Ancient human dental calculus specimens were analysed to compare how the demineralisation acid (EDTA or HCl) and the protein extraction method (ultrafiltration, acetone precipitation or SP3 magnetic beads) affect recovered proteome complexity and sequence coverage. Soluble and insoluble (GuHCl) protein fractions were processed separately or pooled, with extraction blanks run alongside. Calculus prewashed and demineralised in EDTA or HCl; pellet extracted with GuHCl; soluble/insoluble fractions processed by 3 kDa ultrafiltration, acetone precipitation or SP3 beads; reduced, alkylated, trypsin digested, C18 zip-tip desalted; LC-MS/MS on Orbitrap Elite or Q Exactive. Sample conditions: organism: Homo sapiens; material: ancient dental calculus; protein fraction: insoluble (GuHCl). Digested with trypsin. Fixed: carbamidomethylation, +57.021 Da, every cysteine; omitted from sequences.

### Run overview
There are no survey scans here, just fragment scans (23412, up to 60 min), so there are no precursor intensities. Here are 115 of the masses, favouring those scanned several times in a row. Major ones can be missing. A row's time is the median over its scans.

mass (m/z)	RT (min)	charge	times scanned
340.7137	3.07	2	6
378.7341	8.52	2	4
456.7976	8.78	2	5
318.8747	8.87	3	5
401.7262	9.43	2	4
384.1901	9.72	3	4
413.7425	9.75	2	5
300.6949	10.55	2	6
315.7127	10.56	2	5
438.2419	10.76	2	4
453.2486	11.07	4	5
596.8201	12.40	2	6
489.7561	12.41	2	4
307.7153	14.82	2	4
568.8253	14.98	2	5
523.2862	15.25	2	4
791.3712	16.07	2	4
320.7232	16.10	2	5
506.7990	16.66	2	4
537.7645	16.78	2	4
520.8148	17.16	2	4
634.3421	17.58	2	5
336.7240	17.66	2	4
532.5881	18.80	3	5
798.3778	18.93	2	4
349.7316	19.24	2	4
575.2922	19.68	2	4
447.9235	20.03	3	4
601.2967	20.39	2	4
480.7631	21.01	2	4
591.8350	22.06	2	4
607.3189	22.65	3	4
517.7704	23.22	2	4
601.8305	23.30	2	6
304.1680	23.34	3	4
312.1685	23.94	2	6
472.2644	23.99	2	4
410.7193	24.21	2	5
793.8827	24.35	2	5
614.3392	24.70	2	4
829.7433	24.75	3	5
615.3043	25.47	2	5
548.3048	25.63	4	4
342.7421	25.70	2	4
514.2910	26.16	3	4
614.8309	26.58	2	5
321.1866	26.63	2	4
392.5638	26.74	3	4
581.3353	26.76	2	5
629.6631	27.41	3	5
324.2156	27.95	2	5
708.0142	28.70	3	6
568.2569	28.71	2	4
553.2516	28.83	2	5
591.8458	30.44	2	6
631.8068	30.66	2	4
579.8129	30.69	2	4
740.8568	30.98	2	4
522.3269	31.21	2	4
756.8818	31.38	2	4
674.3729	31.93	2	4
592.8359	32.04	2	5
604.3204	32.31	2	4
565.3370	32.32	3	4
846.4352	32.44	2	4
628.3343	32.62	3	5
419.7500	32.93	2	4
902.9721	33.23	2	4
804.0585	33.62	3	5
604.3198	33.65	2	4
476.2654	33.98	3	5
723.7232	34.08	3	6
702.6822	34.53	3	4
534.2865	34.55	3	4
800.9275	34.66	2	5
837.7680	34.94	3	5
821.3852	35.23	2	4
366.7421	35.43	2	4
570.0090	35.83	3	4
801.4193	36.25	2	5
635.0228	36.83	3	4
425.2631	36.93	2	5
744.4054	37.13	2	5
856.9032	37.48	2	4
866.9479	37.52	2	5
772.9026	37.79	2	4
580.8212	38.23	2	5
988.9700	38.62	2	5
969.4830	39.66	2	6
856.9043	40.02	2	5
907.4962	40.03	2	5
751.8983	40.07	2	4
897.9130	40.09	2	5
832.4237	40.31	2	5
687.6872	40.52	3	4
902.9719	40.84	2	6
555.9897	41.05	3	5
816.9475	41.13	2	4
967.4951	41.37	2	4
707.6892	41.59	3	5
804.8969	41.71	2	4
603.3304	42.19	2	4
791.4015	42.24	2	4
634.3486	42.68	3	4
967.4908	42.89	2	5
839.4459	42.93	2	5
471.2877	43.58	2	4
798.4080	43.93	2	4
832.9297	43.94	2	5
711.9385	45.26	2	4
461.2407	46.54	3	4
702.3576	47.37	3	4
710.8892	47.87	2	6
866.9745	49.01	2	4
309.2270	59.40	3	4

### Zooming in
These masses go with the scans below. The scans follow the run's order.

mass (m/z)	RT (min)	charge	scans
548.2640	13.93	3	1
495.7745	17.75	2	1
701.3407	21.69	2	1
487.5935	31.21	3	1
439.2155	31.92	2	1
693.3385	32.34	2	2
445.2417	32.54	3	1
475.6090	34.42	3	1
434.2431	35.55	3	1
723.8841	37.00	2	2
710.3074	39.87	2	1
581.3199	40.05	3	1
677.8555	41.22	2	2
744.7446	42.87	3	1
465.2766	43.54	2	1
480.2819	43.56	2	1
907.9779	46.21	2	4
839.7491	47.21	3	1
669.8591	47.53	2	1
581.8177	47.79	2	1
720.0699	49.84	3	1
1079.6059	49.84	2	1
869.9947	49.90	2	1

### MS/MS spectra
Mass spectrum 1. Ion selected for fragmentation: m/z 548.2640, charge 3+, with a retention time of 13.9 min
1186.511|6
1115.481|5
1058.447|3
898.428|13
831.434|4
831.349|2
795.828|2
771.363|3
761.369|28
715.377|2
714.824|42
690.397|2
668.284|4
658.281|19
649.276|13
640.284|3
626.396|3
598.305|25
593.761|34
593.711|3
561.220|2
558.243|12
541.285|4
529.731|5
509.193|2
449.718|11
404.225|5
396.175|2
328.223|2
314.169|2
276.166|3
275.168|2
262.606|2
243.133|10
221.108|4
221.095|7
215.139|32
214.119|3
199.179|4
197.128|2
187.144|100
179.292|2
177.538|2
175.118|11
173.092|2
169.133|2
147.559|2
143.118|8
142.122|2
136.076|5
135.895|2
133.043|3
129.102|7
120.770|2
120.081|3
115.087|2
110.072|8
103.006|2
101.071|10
Assigned peaks:
101.071  immonium Q
110.072  immonium H
133.043  immonium C(cam)
136.076  immonium Y
175.118  y1
187.144  a2
197.128  b2-H2O
215.139  b2
243.133  int(LE)
276.166  y2
314.169  int(LEA)
328.223  b3
404.225  y3
449.718  y7^2
529.731  y8^2
541.285  y4
558.243  y9^2
593.761  y10^2
598.305  y5
649.276  y11-H2O^2
658.281  y11^2
714.824  y12^2
761.369  y6
771.363  y13^2
898.428  y7
1058.447  y8
1115.481  y9
1186.511  y10
Possible peptides:
  TLLEAGCHYGHQTR 99%

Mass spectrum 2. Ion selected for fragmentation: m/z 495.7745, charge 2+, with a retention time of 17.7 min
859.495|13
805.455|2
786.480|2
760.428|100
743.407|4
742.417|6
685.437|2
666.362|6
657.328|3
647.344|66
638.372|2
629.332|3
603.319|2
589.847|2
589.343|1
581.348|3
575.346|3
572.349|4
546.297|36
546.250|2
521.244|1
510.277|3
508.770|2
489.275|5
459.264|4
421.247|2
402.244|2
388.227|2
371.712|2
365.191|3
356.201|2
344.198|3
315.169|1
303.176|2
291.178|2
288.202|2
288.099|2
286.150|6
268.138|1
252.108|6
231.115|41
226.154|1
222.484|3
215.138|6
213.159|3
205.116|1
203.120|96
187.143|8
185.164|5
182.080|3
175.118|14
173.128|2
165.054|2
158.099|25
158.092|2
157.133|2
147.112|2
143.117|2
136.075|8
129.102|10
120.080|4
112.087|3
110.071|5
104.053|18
Assigned peaks:
104.053  immonium M
112.087  immonium R-NH3
158.092  y1-NH3
175.118  y1
185.164  int(VL-CO)
187.143  int(LT-CO)
203.120  a2
213.159  int(VL)
215.138  int(LT)
231.115  b2
286.150  y2-NH3
303.176  y2
315.169  y6-H2O^2
344.198  b3
371.712  y7-H2O^2
402.244  y3
421.247  y8-H2O^2
489.275  y4
546.297  y5
629.332  y6-H2O
647.344  y6
742.417  y7-H2O
743.407  y7-NH3
760.428  y7
859.495  y8
Possible peptides:
  MVLTGSVQR 99%

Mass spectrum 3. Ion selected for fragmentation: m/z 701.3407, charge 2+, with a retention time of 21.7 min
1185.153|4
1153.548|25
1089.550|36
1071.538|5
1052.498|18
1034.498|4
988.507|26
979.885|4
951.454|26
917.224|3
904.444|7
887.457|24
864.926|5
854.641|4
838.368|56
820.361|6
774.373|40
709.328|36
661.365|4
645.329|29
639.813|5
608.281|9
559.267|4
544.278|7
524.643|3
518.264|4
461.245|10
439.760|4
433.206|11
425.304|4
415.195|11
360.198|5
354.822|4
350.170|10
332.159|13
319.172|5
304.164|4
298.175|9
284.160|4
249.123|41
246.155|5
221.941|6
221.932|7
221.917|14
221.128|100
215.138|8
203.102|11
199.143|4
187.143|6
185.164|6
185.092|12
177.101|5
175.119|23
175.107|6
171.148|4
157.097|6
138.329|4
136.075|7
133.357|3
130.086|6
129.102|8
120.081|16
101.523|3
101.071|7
Assigned peaks:
120.081  immonium F
175.107  int(TT-CO)
175.119  y1
185.092  int(TT-H2O)
187.143  int(TL-CO)
203.102  int(TT)
215.138  int(TL)
221.128  a2
246.155  y2
249.123  b2
332.159  b3-H2O
350.170  b3
360.198  y3
433.206  b4-H2O
461.245  y4
544.278  y5-CH4SO
608.281  y5
645.329  y6-CH4SO
709.328  y6
774.373  y7-CH4SO
820.361  y7-H2O
838.368  y7
887.457  y8-CH4SO
951.454  y8
988.507  y9-CH4SO
1034.498  y9-H2O
1052.498  y9
1089.550  y10-CH4SO
1153.548  y10
Possible peptides:
  TFTTLETM(+15.99)TNAR 99%

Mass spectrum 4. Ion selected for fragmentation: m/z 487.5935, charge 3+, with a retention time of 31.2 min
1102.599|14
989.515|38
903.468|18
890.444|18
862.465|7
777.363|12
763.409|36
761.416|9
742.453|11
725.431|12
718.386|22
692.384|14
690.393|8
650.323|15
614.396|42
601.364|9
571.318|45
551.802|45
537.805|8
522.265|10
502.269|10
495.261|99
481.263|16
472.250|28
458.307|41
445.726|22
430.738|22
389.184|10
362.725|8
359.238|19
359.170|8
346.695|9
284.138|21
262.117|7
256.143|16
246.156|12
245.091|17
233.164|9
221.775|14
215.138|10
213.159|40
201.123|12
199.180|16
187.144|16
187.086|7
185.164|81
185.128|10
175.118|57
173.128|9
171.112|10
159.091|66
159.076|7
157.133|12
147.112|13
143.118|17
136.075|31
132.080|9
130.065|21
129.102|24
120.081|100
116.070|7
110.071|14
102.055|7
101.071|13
Assigned peaks:
102.055  immonium E
110.071  immonium H
159.091  immonium W
185.164  a2
213.159  b2
262.117  y2
346.695  b6^2
359.170  y3
430.738  b8^2
472.250  y4
495.261  b9^2
551.802  b10^2
692.384  b6
989.515  b9
1102.599  b10
Possible peptides:
  VLAHRDPAELPWG 99%

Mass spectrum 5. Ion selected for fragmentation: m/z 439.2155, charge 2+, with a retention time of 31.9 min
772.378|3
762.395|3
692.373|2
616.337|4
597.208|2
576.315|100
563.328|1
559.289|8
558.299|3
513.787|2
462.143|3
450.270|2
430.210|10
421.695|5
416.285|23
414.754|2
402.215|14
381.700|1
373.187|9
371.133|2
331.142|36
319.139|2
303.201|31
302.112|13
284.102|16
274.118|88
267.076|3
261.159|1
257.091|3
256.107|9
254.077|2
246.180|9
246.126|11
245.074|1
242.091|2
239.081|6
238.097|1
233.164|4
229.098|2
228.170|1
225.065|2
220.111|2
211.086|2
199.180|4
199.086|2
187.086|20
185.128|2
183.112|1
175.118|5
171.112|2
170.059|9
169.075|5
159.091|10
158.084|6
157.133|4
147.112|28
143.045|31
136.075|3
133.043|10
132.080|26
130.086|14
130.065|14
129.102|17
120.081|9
Assigned peaks:
129.102  y1-H2O
130.086  y1-NH3
133.043  immonium C(cam)
147.112  y1
159.091  immonium W
171.112  int(LG)
228.170  y2-H2O
246.180  y2
274.118  a2
284.102  b2-H2O
302.112  b2
303.201  y3
331.142  int(CLG)
373.187  y6-NH3^2
381.700  y6^2
416.285  y4
430.210  p-H2O^2
462.143  b3
559.289  y5-NH3
576.315  y5
762.395  y6
Possible peptides:
  DWCLGVK 99%

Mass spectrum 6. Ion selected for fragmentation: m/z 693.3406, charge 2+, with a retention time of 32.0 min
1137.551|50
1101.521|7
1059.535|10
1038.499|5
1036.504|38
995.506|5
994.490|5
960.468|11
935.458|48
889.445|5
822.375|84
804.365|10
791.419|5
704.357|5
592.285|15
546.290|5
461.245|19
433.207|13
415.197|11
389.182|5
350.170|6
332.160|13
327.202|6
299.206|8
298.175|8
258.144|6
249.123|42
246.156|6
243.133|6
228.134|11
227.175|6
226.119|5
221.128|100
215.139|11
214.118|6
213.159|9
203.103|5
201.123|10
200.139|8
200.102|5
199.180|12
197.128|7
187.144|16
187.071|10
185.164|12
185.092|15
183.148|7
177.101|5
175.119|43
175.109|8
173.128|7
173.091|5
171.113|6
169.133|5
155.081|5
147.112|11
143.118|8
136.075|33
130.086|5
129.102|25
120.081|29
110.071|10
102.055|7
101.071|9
Compared with scan 3, the neutral mass is about 16.00 Da lighter. Recurring here: scan 3's b2, b3, y1, y2 and y4. Moved by the same mass: scan 3's y5 to 592.285, y7 to 822.375, y8 to 935.458, y9 to 1036.504, y10 to 1137.551.
Assigned peaks:
102.055  immonium E
120.081  immonium F
175.109  int(TT-CO)
175.119  y1
185.092  int(TT-H2O)
187.144  int(TL-CO)
197.128  int(TL-H2O)
203.103  int(TT)
215.139  int(TL)
221.128  a2
243.133  int(LE)
246.156  y2
249.123  b2
332.160  b3-H2O
350.170  b3
433.207  b4-H2O
461.245  y4
546.290  b5-H2O
592.285  y5
804.365  y7-H2O
822.375  y7
935.458  y8
1036.504  y9
1137.551  y10
Possible peptides:
  TFTTLETMTNAR 99%

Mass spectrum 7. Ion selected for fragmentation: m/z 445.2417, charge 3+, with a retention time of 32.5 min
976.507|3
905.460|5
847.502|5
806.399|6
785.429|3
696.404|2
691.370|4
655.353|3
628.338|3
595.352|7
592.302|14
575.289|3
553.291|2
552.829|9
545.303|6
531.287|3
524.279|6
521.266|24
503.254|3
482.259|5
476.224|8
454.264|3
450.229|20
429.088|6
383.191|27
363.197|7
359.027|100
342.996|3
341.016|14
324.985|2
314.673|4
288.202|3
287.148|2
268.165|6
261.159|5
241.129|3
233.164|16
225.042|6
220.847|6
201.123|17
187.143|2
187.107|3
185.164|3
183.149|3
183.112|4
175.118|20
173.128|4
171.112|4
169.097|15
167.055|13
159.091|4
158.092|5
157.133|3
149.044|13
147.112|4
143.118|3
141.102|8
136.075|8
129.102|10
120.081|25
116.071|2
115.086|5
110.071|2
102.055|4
Assigned peaks:
120.081  immonium F
158.092  y1-NH3
175.118  y1
233.164  a2
261.159  b2
268.165  int(PAV)
363.197  y3
383.191  int(PAVD)
450.229  y4
482.259  int(PAVDV)
503.254  y5-H2O
521.266  y5
592.302  y6
691.370  y7
806.399  y8
905.460  y9
976.507  y10
Possible peptides:
  IFPAVDVAASSTR 99%

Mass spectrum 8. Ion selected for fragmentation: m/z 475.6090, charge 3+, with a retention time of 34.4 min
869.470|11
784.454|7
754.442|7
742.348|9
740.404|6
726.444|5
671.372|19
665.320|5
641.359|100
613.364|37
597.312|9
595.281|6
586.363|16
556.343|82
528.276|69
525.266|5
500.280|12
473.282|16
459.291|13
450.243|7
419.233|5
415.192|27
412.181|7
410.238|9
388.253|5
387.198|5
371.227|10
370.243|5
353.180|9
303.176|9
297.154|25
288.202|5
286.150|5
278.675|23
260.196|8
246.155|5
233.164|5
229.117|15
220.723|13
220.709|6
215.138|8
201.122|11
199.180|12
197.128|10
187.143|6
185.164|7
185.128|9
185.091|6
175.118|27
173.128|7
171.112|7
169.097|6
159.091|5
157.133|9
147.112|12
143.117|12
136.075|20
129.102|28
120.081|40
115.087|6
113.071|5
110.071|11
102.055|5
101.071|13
Assigned peaks:
101.071  immonium Q
102.055  immonium E
129.102  y1-H2O
147.112  y1
169.097  int(PA)
201.122  int(ID-CO)
229.117  int(ID)
260.196  y2
278.675  y5^2
286.150  b2
297.154  int(PAQ)
370.243  y3-H2O
371.227  y3-NH3
387.198  a3
388.253  y3
410.238  int(PAQL)
412.181  int(DPAQ)
415.192  b3
459.291  y4
500.280  a4
528.276  b4
556.343  y5
613.364  a5
641.359  b5
671.372  y6
726.444  a6
754.442  b6
784.454  y7
869.470  b7
Possible peptides:
  REELLIDPAQLK 99%
Likely also present: AGTHVEFVLGQIR [z=3] - y1 175.118, y2 288.202, y4 473.282, y5 586.363, b6 595.281, b7 742.348

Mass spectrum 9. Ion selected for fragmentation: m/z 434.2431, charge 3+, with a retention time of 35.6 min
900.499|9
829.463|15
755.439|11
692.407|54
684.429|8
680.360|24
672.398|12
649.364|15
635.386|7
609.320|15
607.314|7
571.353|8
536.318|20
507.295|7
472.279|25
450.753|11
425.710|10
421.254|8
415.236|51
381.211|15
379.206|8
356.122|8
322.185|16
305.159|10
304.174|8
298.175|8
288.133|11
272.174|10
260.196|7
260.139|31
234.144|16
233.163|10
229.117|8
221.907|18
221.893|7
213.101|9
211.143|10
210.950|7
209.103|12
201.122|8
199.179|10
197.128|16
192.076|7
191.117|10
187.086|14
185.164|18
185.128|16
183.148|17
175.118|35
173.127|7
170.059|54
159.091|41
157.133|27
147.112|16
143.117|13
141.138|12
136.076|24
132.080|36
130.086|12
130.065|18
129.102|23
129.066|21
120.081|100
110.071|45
Assigned peaks:
110.071  immonium H
120.081  immonium F
157.133  int(IA-CO)
159.091  immonium W
173.127  int(VT-CO)
175.118  y1
185.128  int(IA)
201.122  int(VT)
209.103  int(AH)
260.139  a2
288.133  b2
304.174  y2-H2O
305.159  b5^2
322.185  y2
379.206  int(IAHG)
415.236  y7^2
450.753  y8^2
507.295  y9^2
536.318  y4
635.386  y5
692.407  y6
829.463  y7
900.499  y8
Possible peptides:
  TWIAHGVTIFR 98%

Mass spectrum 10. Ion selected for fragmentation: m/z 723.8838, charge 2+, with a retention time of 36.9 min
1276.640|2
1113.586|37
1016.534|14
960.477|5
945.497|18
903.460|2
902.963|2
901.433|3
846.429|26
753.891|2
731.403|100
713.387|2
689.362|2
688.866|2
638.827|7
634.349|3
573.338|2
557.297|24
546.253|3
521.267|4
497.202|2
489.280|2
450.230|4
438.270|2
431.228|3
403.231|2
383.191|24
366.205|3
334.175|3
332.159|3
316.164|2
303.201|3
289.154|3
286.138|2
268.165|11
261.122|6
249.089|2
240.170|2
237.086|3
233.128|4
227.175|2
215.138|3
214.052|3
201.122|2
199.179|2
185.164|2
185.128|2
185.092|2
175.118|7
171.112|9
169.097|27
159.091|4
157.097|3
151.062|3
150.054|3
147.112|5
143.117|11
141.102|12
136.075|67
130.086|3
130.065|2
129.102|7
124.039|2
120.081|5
Assigned peaks:
136.075  immonium Y
141.102  int(PA-CO)
143.117  a2
169.097  int(PA)
171.112  b2
175.118  y1
185.128  int(LA)
233.128  int(YP-CO)
261.122  int(YP)
268.165  int(PAV)
286.138  int(AVD)
316.164  b3-H2O
332.159  int(YPA)
334.175  b3
366.205  y7^2
383.191  int(PAVD)
403.231  a4
431.228  b4
450.230  y4
521.267  y5
557.297  y11^2
634.349  y6
638.827  y12^2
713.387  y7-H2O
731.403  y7
846.429  y8
945.497  y9
1016.534  y10
1113.586  y11
1276.640  y12
Possible peptides:
  GIYPAVDPLASTSR 99%

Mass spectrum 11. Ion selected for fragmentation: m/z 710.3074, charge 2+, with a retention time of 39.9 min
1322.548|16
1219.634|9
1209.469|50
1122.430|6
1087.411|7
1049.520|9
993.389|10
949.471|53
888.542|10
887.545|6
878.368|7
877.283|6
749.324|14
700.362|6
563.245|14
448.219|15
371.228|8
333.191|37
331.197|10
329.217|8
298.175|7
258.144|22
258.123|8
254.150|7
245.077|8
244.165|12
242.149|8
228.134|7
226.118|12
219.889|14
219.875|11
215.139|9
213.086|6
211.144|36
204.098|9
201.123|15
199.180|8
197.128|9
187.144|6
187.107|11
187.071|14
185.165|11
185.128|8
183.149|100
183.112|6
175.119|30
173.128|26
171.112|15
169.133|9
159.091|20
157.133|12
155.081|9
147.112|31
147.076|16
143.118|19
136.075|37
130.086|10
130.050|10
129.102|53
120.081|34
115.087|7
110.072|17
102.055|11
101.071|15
Assigned peaks:
102.055  immonium E
129.102  y1-H2O
130.086  y1-NH3
147.112  y1
159.091  immonium W
183.149  a2
211.144  b2
298.175  b3
333.191  y2
448.219  y3
563.245  y4
749.324  y5
878.368  y6
993.389  y7
1087.411  b9
1122.430  y8
1209.469  y9
1322.548  y10
Possible peptides:
  PLSEDEWDDWK 99%

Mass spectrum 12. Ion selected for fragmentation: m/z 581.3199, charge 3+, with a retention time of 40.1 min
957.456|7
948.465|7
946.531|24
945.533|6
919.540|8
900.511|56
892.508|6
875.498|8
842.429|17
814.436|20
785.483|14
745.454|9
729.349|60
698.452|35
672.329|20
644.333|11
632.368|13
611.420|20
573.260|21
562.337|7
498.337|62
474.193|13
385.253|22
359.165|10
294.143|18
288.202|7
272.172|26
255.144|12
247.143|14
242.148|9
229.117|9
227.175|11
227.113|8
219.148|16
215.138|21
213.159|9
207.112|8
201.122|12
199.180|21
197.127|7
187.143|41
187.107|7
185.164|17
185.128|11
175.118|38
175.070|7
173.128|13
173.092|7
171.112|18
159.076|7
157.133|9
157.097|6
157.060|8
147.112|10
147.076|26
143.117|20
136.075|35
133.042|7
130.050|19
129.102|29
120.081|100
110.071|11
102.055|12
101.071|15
Assigned peaks: -
Possible peptides: not identified

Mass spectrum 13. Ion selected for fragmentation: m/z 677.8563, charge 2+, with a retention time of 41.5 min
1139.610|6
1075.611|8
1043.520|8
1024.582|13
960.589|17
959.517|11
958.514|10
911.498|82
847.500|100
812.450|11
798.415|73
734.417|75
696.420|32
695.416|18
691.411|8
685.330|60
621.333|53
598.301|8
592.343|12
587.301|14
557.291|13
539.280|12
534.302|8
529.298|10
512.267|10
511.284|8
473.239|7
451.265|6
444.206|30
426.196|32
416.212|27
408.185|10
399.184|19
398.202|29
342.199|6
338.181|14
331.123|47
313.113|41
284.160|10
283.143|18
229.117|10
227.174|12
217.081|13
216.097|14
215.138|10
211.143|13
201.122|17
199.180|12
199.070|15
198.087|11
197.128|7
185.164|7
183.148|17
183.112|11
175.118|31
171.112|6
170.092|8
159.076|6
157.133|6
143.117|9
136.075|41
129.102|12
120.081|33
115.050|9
Assigned peaks:
115.050  b2
136.075  immonium Y
159.076  int(GT)
175.118  y1
183.112  int(IS-H2O)
198.087  b3-H2O
199.070  int(TD-H2O)
199.180  int(IL-CO)
201.122  int(IS)
216.097  b3
217.081  int(TD)
227.174  int(IL)
229.117  int(DI)
313.113  b4-H2O
331.123  b4
338.181  y2
342.199  int(DIL)
416.212  a5
426.196  b5-H2O
444.206  b5
451.265  y3
529.298  a6
534.302  y4-CH4SO
539.280  b6-H2O
557.291  b6
598.301  y4
621.333  y5-CH4SO
685.330  y5
734.417  y6-CH4SO
798.415  y6
847.500  y7-CH4SO
911.498  y7
960.589  y8-CH4SO
1024.582  y8
1075.611  y9-CH4SO
1139.610  y9
Possible peptides:
  GGTDILISM(+15.99)IYR 99%

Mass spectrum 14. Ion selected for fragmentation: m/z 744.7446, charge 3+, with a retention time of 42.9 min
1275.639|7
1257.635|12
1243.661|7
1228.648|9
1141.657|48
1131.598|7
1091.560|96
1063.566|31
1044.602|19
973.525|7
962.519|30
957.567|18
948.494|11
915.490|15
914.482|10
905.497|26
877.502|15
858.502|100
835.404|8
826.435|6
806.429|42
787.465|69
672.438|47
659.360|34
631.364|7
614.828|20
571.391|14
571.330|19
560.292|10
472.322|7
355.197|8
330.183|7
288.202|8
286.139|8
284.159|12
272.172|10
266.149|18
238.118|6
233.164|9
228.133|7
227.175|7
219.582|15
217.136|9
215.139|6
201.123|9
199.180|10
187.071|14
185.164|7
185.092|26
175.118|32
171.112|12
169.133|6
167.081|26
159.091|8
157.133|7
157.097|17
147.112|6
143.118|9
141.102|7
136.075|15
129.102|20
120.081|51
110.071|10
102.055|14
Assigned peaks:
102.055  immonium E
120.081  immonium F
129.102  int(VG-CO)
143.118  int(VA-CO)
157.097  int(VG)
167.081  int(PS-H2O)
171.112  int(VA)
175.118  y1
185.092  int(PS)
187.071  int(GE)
199.180  int(IL-CO)
201.123  int(TV)
227.175  int(IL)
228.133  int(QV)
266.149  int(PSV-H2O)
284.159  int(PSV)
286.139  int(VGE)
288.202  y2
330.183  b5^2
355.197  int(PSVA)
472.322  y4
560.292  b4
571.330  y11^2
571.391  y5
631.364  a5
659.360  b5
672.438  y6
787.465  y7
806.429  b6
858.502  y8
877.502  a7
905.497  b7
957.567  y9
962.519  b8
1044.602  y10
1063.566  a9
1091.560  b9
1141.657  y11
1257.635  b11-H2O
1275.639  b11
Possible peptides:
  RFQQVFVGEPSVADTVAILR 99%

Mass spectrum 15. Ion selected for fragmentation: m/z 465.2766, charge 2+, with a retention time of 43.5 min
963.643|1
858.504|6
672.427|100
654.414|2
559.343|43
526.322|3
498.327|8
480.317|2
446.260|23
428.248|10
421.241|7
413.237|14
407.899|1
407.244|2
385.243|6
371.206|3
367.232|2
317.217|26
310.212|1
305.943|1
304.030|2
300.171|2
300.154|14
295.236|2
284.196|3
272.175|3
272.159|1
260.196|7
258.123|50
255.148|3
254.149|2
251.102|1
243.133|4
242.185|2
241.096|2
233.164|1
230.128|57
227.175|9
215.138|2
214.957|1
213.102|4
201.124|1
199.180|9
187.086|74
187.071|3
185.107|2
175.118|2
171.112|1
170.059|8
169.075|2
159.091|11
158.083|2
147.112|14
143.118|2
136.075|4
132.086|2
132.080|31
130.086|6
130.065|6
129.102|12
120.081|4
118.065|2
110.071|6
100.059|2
Assigned peaks:
129.102  y1-H2O
130.086  y1-NH3
143.118  int(GL-CO)
147.112  y1
159.091  immonium W
171.112  int(GL)
187.071  int(EG)
199.180  int(LL-CO)
215.138  int(LE-CO)
227.175  int(LL)
230.128  a2
242.185  y2-H2O
243.133  int(LE)
258.123  b2
260.196  y2
272.175  int(WL-CO)
300.154  int(LEG)
300.171  int(WL)
317.217  y3
371.206  b3
413.237  int(LLEG)
421.241  y7-NH3^2
428.248  y4-H2O
446.260  y4
559.343  y5
654.414  y6-H2O
672.427  y6
858.504  y7
Possible peptides:
  AWLLEGLK 99%

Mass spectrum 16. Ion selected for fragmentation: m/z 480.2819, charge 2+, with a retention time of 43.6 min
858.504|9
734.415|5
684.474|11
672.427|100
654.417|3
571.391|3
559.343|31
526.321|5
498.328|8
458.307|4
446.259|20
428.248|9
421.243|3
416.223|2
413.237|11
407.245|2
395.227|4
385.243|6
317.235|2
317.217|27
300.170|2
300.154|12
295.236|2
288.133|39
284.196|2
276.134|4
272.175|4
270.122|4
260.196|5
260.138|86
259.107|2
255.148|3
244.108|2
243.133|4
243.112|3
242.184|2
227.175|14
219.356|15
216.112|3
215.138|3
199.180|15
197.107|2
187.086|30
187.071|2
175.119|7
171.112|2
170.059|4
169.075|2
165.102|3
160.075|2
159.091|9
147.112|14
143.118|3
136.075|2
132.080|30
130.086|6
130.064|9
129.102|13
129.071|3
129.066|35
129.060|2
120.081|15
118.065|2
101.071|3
Assigned peaks:
129.102  y1-H2O
130.086  y1-NH3
143.118  int(GL-CO)
147.112  y1
159.091  immonium W
171.112  int(GL)
187.071  int(EG)
199.180  int(LL-CO)
215.138  int(LE-CO)
227.175  int(LL)
242.184  y2-H2O
243.133  int(LE)
260.138  a2
260.196  y2
270.122  b2-H2O
272.175  int(WL-CO)
288.133  b2
300.154  int(LEG)
300.170  int(WL)
317.217  y3
413.237  int(LLEG)
421.243  y7-NH3^2
428.248  y4-H2O
446.259  y4
559.343  y5
654.417  y6-H2O
672.427  y6
858.504  y7
Possible peptides:
  TWLLEGLK 99%

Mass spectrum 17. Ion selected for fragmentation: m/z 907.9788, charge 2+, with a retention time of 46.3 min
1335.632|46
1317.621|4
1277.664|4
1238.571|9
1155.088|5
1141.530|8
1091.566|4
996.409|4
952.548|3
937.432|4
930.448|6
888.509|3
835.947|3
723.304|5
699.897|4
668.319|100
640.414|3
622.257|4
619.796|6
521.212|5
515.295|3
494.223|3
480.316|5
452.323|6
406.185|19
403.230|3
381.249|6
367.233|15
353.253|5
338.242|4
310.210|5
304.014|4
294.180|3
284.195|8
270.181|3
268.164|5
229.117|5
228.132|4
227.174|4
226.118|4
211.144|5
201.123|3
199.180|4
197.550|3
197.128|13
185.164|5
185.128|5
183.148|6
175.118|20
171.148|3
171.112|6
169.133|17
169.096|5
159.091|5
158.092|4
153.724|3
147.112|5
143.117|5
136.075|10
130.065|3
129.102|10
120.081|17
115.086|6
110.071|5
Assigned peaks:
120.081  immonium F
143.117  a2
158.092  y1-NH3
169.133  int(PV-CO)
171.112  b2
175.118  y1
183.148  int(LP-CO)
197.128  int(PV)
211.144  int(LP)
268.164  int(GLP)
284.195  b3
294.180  int(PVP)
310.210  int(LPV)
353.253  a4
367.233  int(GLPV)
381.249  b4
406.185  y3
452.323  a5
480.316  b5
521.212  y4
619.796  y11^2
622.257  y5
668.319  y12^2
723.304  y6
937.432  y8
1141.530  y10
1238.571  y11
1317.621  y12-H2O
1335.632  y12
Possible peptides:
  LGLPVPPGFTITTDACR 99%

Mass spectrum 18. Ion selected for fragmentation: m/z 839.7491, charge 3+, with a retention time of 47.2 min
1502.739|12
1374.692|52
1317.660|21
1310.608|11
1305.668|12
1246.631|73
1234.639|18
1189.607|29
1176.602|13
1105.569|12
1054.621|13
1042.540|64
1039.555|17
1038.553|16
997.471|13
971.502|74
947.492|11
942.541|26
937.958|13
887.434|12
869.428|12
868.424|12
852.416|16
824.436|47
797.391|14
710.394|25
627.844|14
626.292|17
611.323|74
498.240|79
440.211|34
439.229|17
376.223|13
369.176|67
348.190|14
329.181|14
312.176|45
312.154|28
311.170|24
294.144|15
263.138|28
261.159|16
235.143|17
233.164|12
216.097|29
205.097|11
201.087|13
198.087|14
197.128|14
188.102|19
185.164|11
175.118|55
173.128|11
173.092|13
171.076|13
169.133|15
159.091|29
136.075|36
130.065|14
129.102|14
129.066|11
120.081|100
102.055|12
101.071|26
Assigned peaks:
101.071  a1
102.055  immonium E
120.081  immonium F
129.066  int(GA)
159.091  immonium W
173.092  int(TA)
175.118  y1
188.102  a2
198.087  b2-H2O
201.087  int(AE)
205.097  int(GF)
216.097  b2
311.170  b3-H2O
312.154  b3-NH3
312.176  y2
329.181  b3
369.176  b4-NH3
439.229  b5-H2O
440.211  b5-NH3
498.240  y4
611.323  y5
626.292  b6-NH3
710.394  y6
797.391  b8-H2O
824.436  y7
868.424  b9-H2O
869.428  b9-H2O M+1
887.434  y17^2
937.958  y18^2
971.502  y8
997.471  b10-H2O
1042.540  y9
1189.607  y10
1246.631  y11
1310.608  b14-H2O
1317.660  y12
1374.692  y13
1502.739  y14
Possible peptides:
  QSLGAWTAAEQGAGFAFNVIGEHR 99%

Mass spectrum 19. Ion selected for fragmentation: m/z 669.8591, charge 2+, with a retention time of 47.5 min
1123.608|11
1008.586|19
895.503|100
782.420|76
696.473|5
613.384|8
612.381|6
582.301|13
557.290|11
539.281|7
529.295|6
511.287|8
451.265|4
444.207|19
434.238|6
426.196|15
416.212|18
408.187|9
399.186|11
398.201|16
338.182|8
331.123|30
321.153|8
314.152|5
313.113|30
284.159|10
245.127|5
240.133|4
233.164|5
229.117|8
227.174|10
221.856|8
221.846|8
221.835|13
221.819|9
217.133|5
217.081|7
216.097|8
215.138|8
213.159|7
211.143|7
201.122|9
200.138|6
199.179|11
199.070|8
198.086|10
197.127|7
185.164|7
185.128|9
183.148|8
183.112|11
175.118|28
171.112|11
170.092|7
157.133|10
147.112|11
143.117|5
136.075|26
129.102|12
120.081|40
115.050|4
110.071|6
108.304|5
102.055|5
Against scan 13, the neutral mass is about 15.99 Da lighter. Recurring here: that scan's b2, b3, b4, b5, b6, y1, y2 and y3. Moved by the same mass: that scan's y4 to 582.301, y6 to 782.420, y7 to 895.503, y8 to 1008.586, y9 to 1123.608.
Assigned peaks:
115.050  b2
136.075  immonium Y
175.118  y1
183.112  int(IS-H2O)
198.086  b3-H2O
199.070  int(TD-H2O)
199.179  int(IL-CO)
201.122  int(IS)
216.097  b3
217.081  int(TD)
227.174  int(IL)
229.117  int(DI)
313.113  b4-H2O
321.153  y2-NH3
331.123  b4
338.182  y2
416.212  a5
426.196  b5-H2O
434.238  y3-NH3
444.207  b5
451.265  y3
529.295  a6
539.281  b6-H2O
557.290  b6
582.301  y4
782.420  y6
895.503  y7
1008.586  y8
1123.608  y9
Possible peptides:
  GGTDILISMIYR 99%

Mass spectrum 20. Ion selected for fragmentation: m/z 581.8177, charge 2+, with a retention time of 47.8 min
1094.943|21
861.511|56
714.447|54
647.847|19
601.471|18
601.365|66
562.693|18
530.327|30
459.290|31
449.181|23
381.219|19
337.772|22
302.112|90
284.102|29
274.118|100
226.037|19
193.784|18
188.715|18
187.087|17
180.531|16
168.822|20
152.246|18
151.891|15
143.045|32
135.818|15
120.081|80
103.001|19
Assigned peaks:
120.081  immonium F
274.118  a2
284.102  b2-H2O
302.112  b2
449.181  b3
459.290  y4
530.327  y5
601.365  y6
714.447  y7
861.511  y8
Possible peptides:
  DWFLAALQAK 99%

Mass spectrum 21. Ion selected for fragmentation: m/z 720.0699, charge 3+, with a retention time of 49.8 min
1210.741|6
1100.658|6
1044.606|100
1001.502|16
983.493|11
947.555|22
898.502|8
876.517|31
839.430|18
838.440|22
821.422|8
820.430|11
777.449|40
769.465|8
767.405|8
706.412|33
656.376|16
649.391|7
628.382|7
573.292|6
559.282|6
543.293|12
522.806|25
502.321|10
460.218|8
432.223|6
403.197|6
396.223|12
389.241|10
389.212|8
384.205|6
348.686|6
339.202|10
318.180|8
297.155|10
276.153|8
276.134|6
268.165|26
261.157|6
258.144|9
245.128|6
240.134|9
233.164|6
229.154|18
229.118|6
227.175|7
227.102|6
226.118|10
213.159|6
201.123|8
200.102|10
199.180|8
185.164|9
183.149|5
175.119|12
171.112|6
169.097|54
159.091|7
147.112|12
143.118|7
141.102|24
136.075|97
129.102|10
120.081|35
Assigned peaks:
120.081  immonium F
129.102  y1-H2O
136.075  immonium Y
141.102  int(PA-CO)
143.118  int(AV-CO)
147.112  y1
169.097  int(PA)
171.112  int(AV)
199.180  int(LL-CO)
200.102  b2
226.118  int(GPA)
227.175  int(LL)
233.164  int(FL-CO)
240.134  int(PAA)
258.144  y2-H2O
261.157  int(FL)
268.165  int(PAV)
276.134  int(AGF)
276.153  y2
297.155  int(GPAA)
318.180  int(GFL)
339.202  int(PAVA)
389.241  y3
396.223  int(PAVAG)
403.197  int(PAAY)
502.321  y4
522.806  y10^2
543.293  int(PAVAGF)
649.391  y5
706.412  y6
767.405  b9
777.449  y7
820.430  b10-H2O
838.440  b10
876.517  y8
947.555  y9
983.493  b11-H2O
1001.502  b11
1044.606  y10
Possible peptides:
  AQGSVVGPAAYIPAVAGFLLEK 99%

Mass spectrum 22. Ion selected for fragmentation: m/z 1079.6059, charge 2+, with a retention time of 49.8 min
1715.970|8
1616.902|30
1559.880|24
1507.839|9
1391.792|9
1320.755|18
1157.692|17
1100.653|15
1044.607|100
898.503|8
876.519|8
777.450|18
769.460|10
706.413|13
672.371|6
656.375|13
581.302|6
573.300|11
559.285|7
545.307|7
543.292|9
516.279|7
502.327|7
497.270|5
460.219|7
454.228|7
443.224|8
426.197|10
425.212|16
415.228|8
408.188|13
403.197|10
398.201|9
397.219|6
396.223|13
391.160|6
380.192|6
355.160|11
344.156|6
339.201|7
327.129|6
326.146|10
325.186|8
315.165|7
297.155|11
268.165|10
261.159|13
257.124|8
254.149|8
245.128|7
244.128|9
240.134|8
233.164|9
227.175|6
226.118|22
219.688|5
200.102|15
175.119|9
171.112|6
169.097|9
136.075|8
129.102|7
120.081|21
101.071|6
Same neutral mass as scan 21, in a different charge state and at about the same time. Recurring here: scan 21's b2, y4, y6, y7, y8 and y10.
Assigned peaks:
101.071  immonium Q
120.081  immonium F
129.102  y1-H2O
136.075  immonium Y
169.097  int(PA)
171.112  int(AV)
200.102  b2
226.118  int(GPA)
227.175  int(LL)
233.164  int(FL-CO)
240.134  int(PAA)
244.128  int(GSV)
254.149  int(VGP)
257.124  b3
261.159  int(FL)
268.165  int(PAV)
297.155  int(GPAA)
325.186  int(VGPA)
326.146  b4-H2O
327.129  b4-NH3
339.201  int(PAVA)
344.156  b4
396.223  int(PAVAG)
403.197  int(PAAY)
415.228  a5
425.212  b5-H2O
426.197  b5-NH3
443.224  b5
502.327  y4
516.279  int(PAAYI)
543.292  int(PAVAGF)
581.302  b7-H2O
706.413  y6
777.450  y7
876.519  y8
1044.607  y10
1157.692  y11
1320.755  y12
1391.792  y13
1559.880  y15
1616.902  y16
1715.970  y17
Possible peptides:
  AQGSVVGPAAYIPAVAGFLLEK 90%

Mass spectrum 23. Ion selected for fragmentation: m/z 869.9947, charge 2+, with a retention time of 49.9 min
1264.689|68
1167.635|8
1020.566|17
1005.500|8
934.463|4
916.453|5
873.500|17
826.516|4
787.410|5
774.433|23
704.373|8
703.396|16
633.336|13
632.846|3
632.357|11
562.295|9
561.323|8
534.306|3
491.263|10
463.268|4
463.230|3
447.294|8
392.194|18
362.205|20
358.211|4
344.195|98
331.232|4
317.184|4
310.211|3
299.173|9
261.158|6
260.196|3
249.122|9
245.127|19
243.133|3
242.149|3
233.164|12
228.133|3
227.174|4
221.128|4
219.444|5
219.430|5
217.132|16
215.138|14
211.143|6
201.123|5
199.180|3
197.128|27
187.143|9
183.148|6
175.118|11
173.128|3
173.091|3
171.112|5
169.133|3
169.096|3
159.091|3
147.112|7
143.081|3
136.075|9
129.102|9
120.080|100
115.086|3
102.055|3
Assigned peaks:
102.055  immonium E
115.086  int(AA-CO)
120.080  immonium F
129.102  y1-H2O
143.081  int(AA)
147.112  y1
171.112  int(VA)
173.091  int(AT)
183.148  int(LP-CO)
187.143  a2
197.128  b2-H2O
211.143  int(LP)
215.138  b2
217.132  int(PF-CO)
221.128  int(TF-CO)
233.164  int(FL-CO)
242.149  int(VAA)
245.127  int(PF)
249.122  int(TF)
260.196  y2
261.158  int(FL)
331.232  y3
344.195  b3-H2O
358.211  int(FLP)
362.205  b3
392.194  int(PFF)
491.263  int(PFFV)
561.323  y5
562.295  int(PFFVA)
632.357  y6
632.846  y12^2
633.336  int(PFFVAA)
703.396  y7
774.433  y8
873.500  y9
1020.566  y10
1167.635  y11
1264.689  y12
Possible peptides:
  LTFLPFFVAAATEALK 99%

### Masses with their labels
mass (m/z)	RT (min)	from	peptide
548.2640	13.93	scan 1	TLLEAGCHYGHQTR
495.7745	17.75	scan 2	MVLTGSVQR
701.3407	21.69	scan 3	TFTTLETM(+15.99)TNAR
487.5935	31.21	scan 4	VLAHRDPAELPWG
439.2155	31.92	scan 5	DWCLGVK
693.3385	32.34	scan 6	TFTTLETMTNAR
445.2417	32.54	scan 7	IFPAVDVAASSTR
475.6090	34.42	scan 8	REELLIDPAQLK
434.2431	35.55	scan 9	TWIAHGVTIFR
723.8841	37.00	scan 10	GIYPAVDPLASTSR
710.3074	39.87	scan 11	PLSEDEWDDWK
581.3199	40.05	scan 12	unassigned
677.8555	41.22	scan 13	GGTDILISM(+15.99)IYR
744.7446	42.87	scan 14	RFQQVFVGEPSVADTVAILR
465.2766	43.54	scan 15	AWLLEGLK
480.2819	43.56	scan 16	TWLLEGLK
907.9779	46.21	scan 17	LGLPVPPGFTITTDACR
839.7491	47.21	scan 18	QSLGAWTAAEQGAGFAFNVIGEHR
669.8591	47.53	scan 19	GGTDILISMIYR
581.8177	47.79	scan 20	DWFLAALQAK
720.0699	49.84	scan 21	AQGSVVGPAAYIPAVAGFLLEK
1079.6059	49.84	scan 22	AQGSVVGPAAYIPAVAGFLLEK
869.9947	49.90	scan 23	LTFLPFFVAAATEALK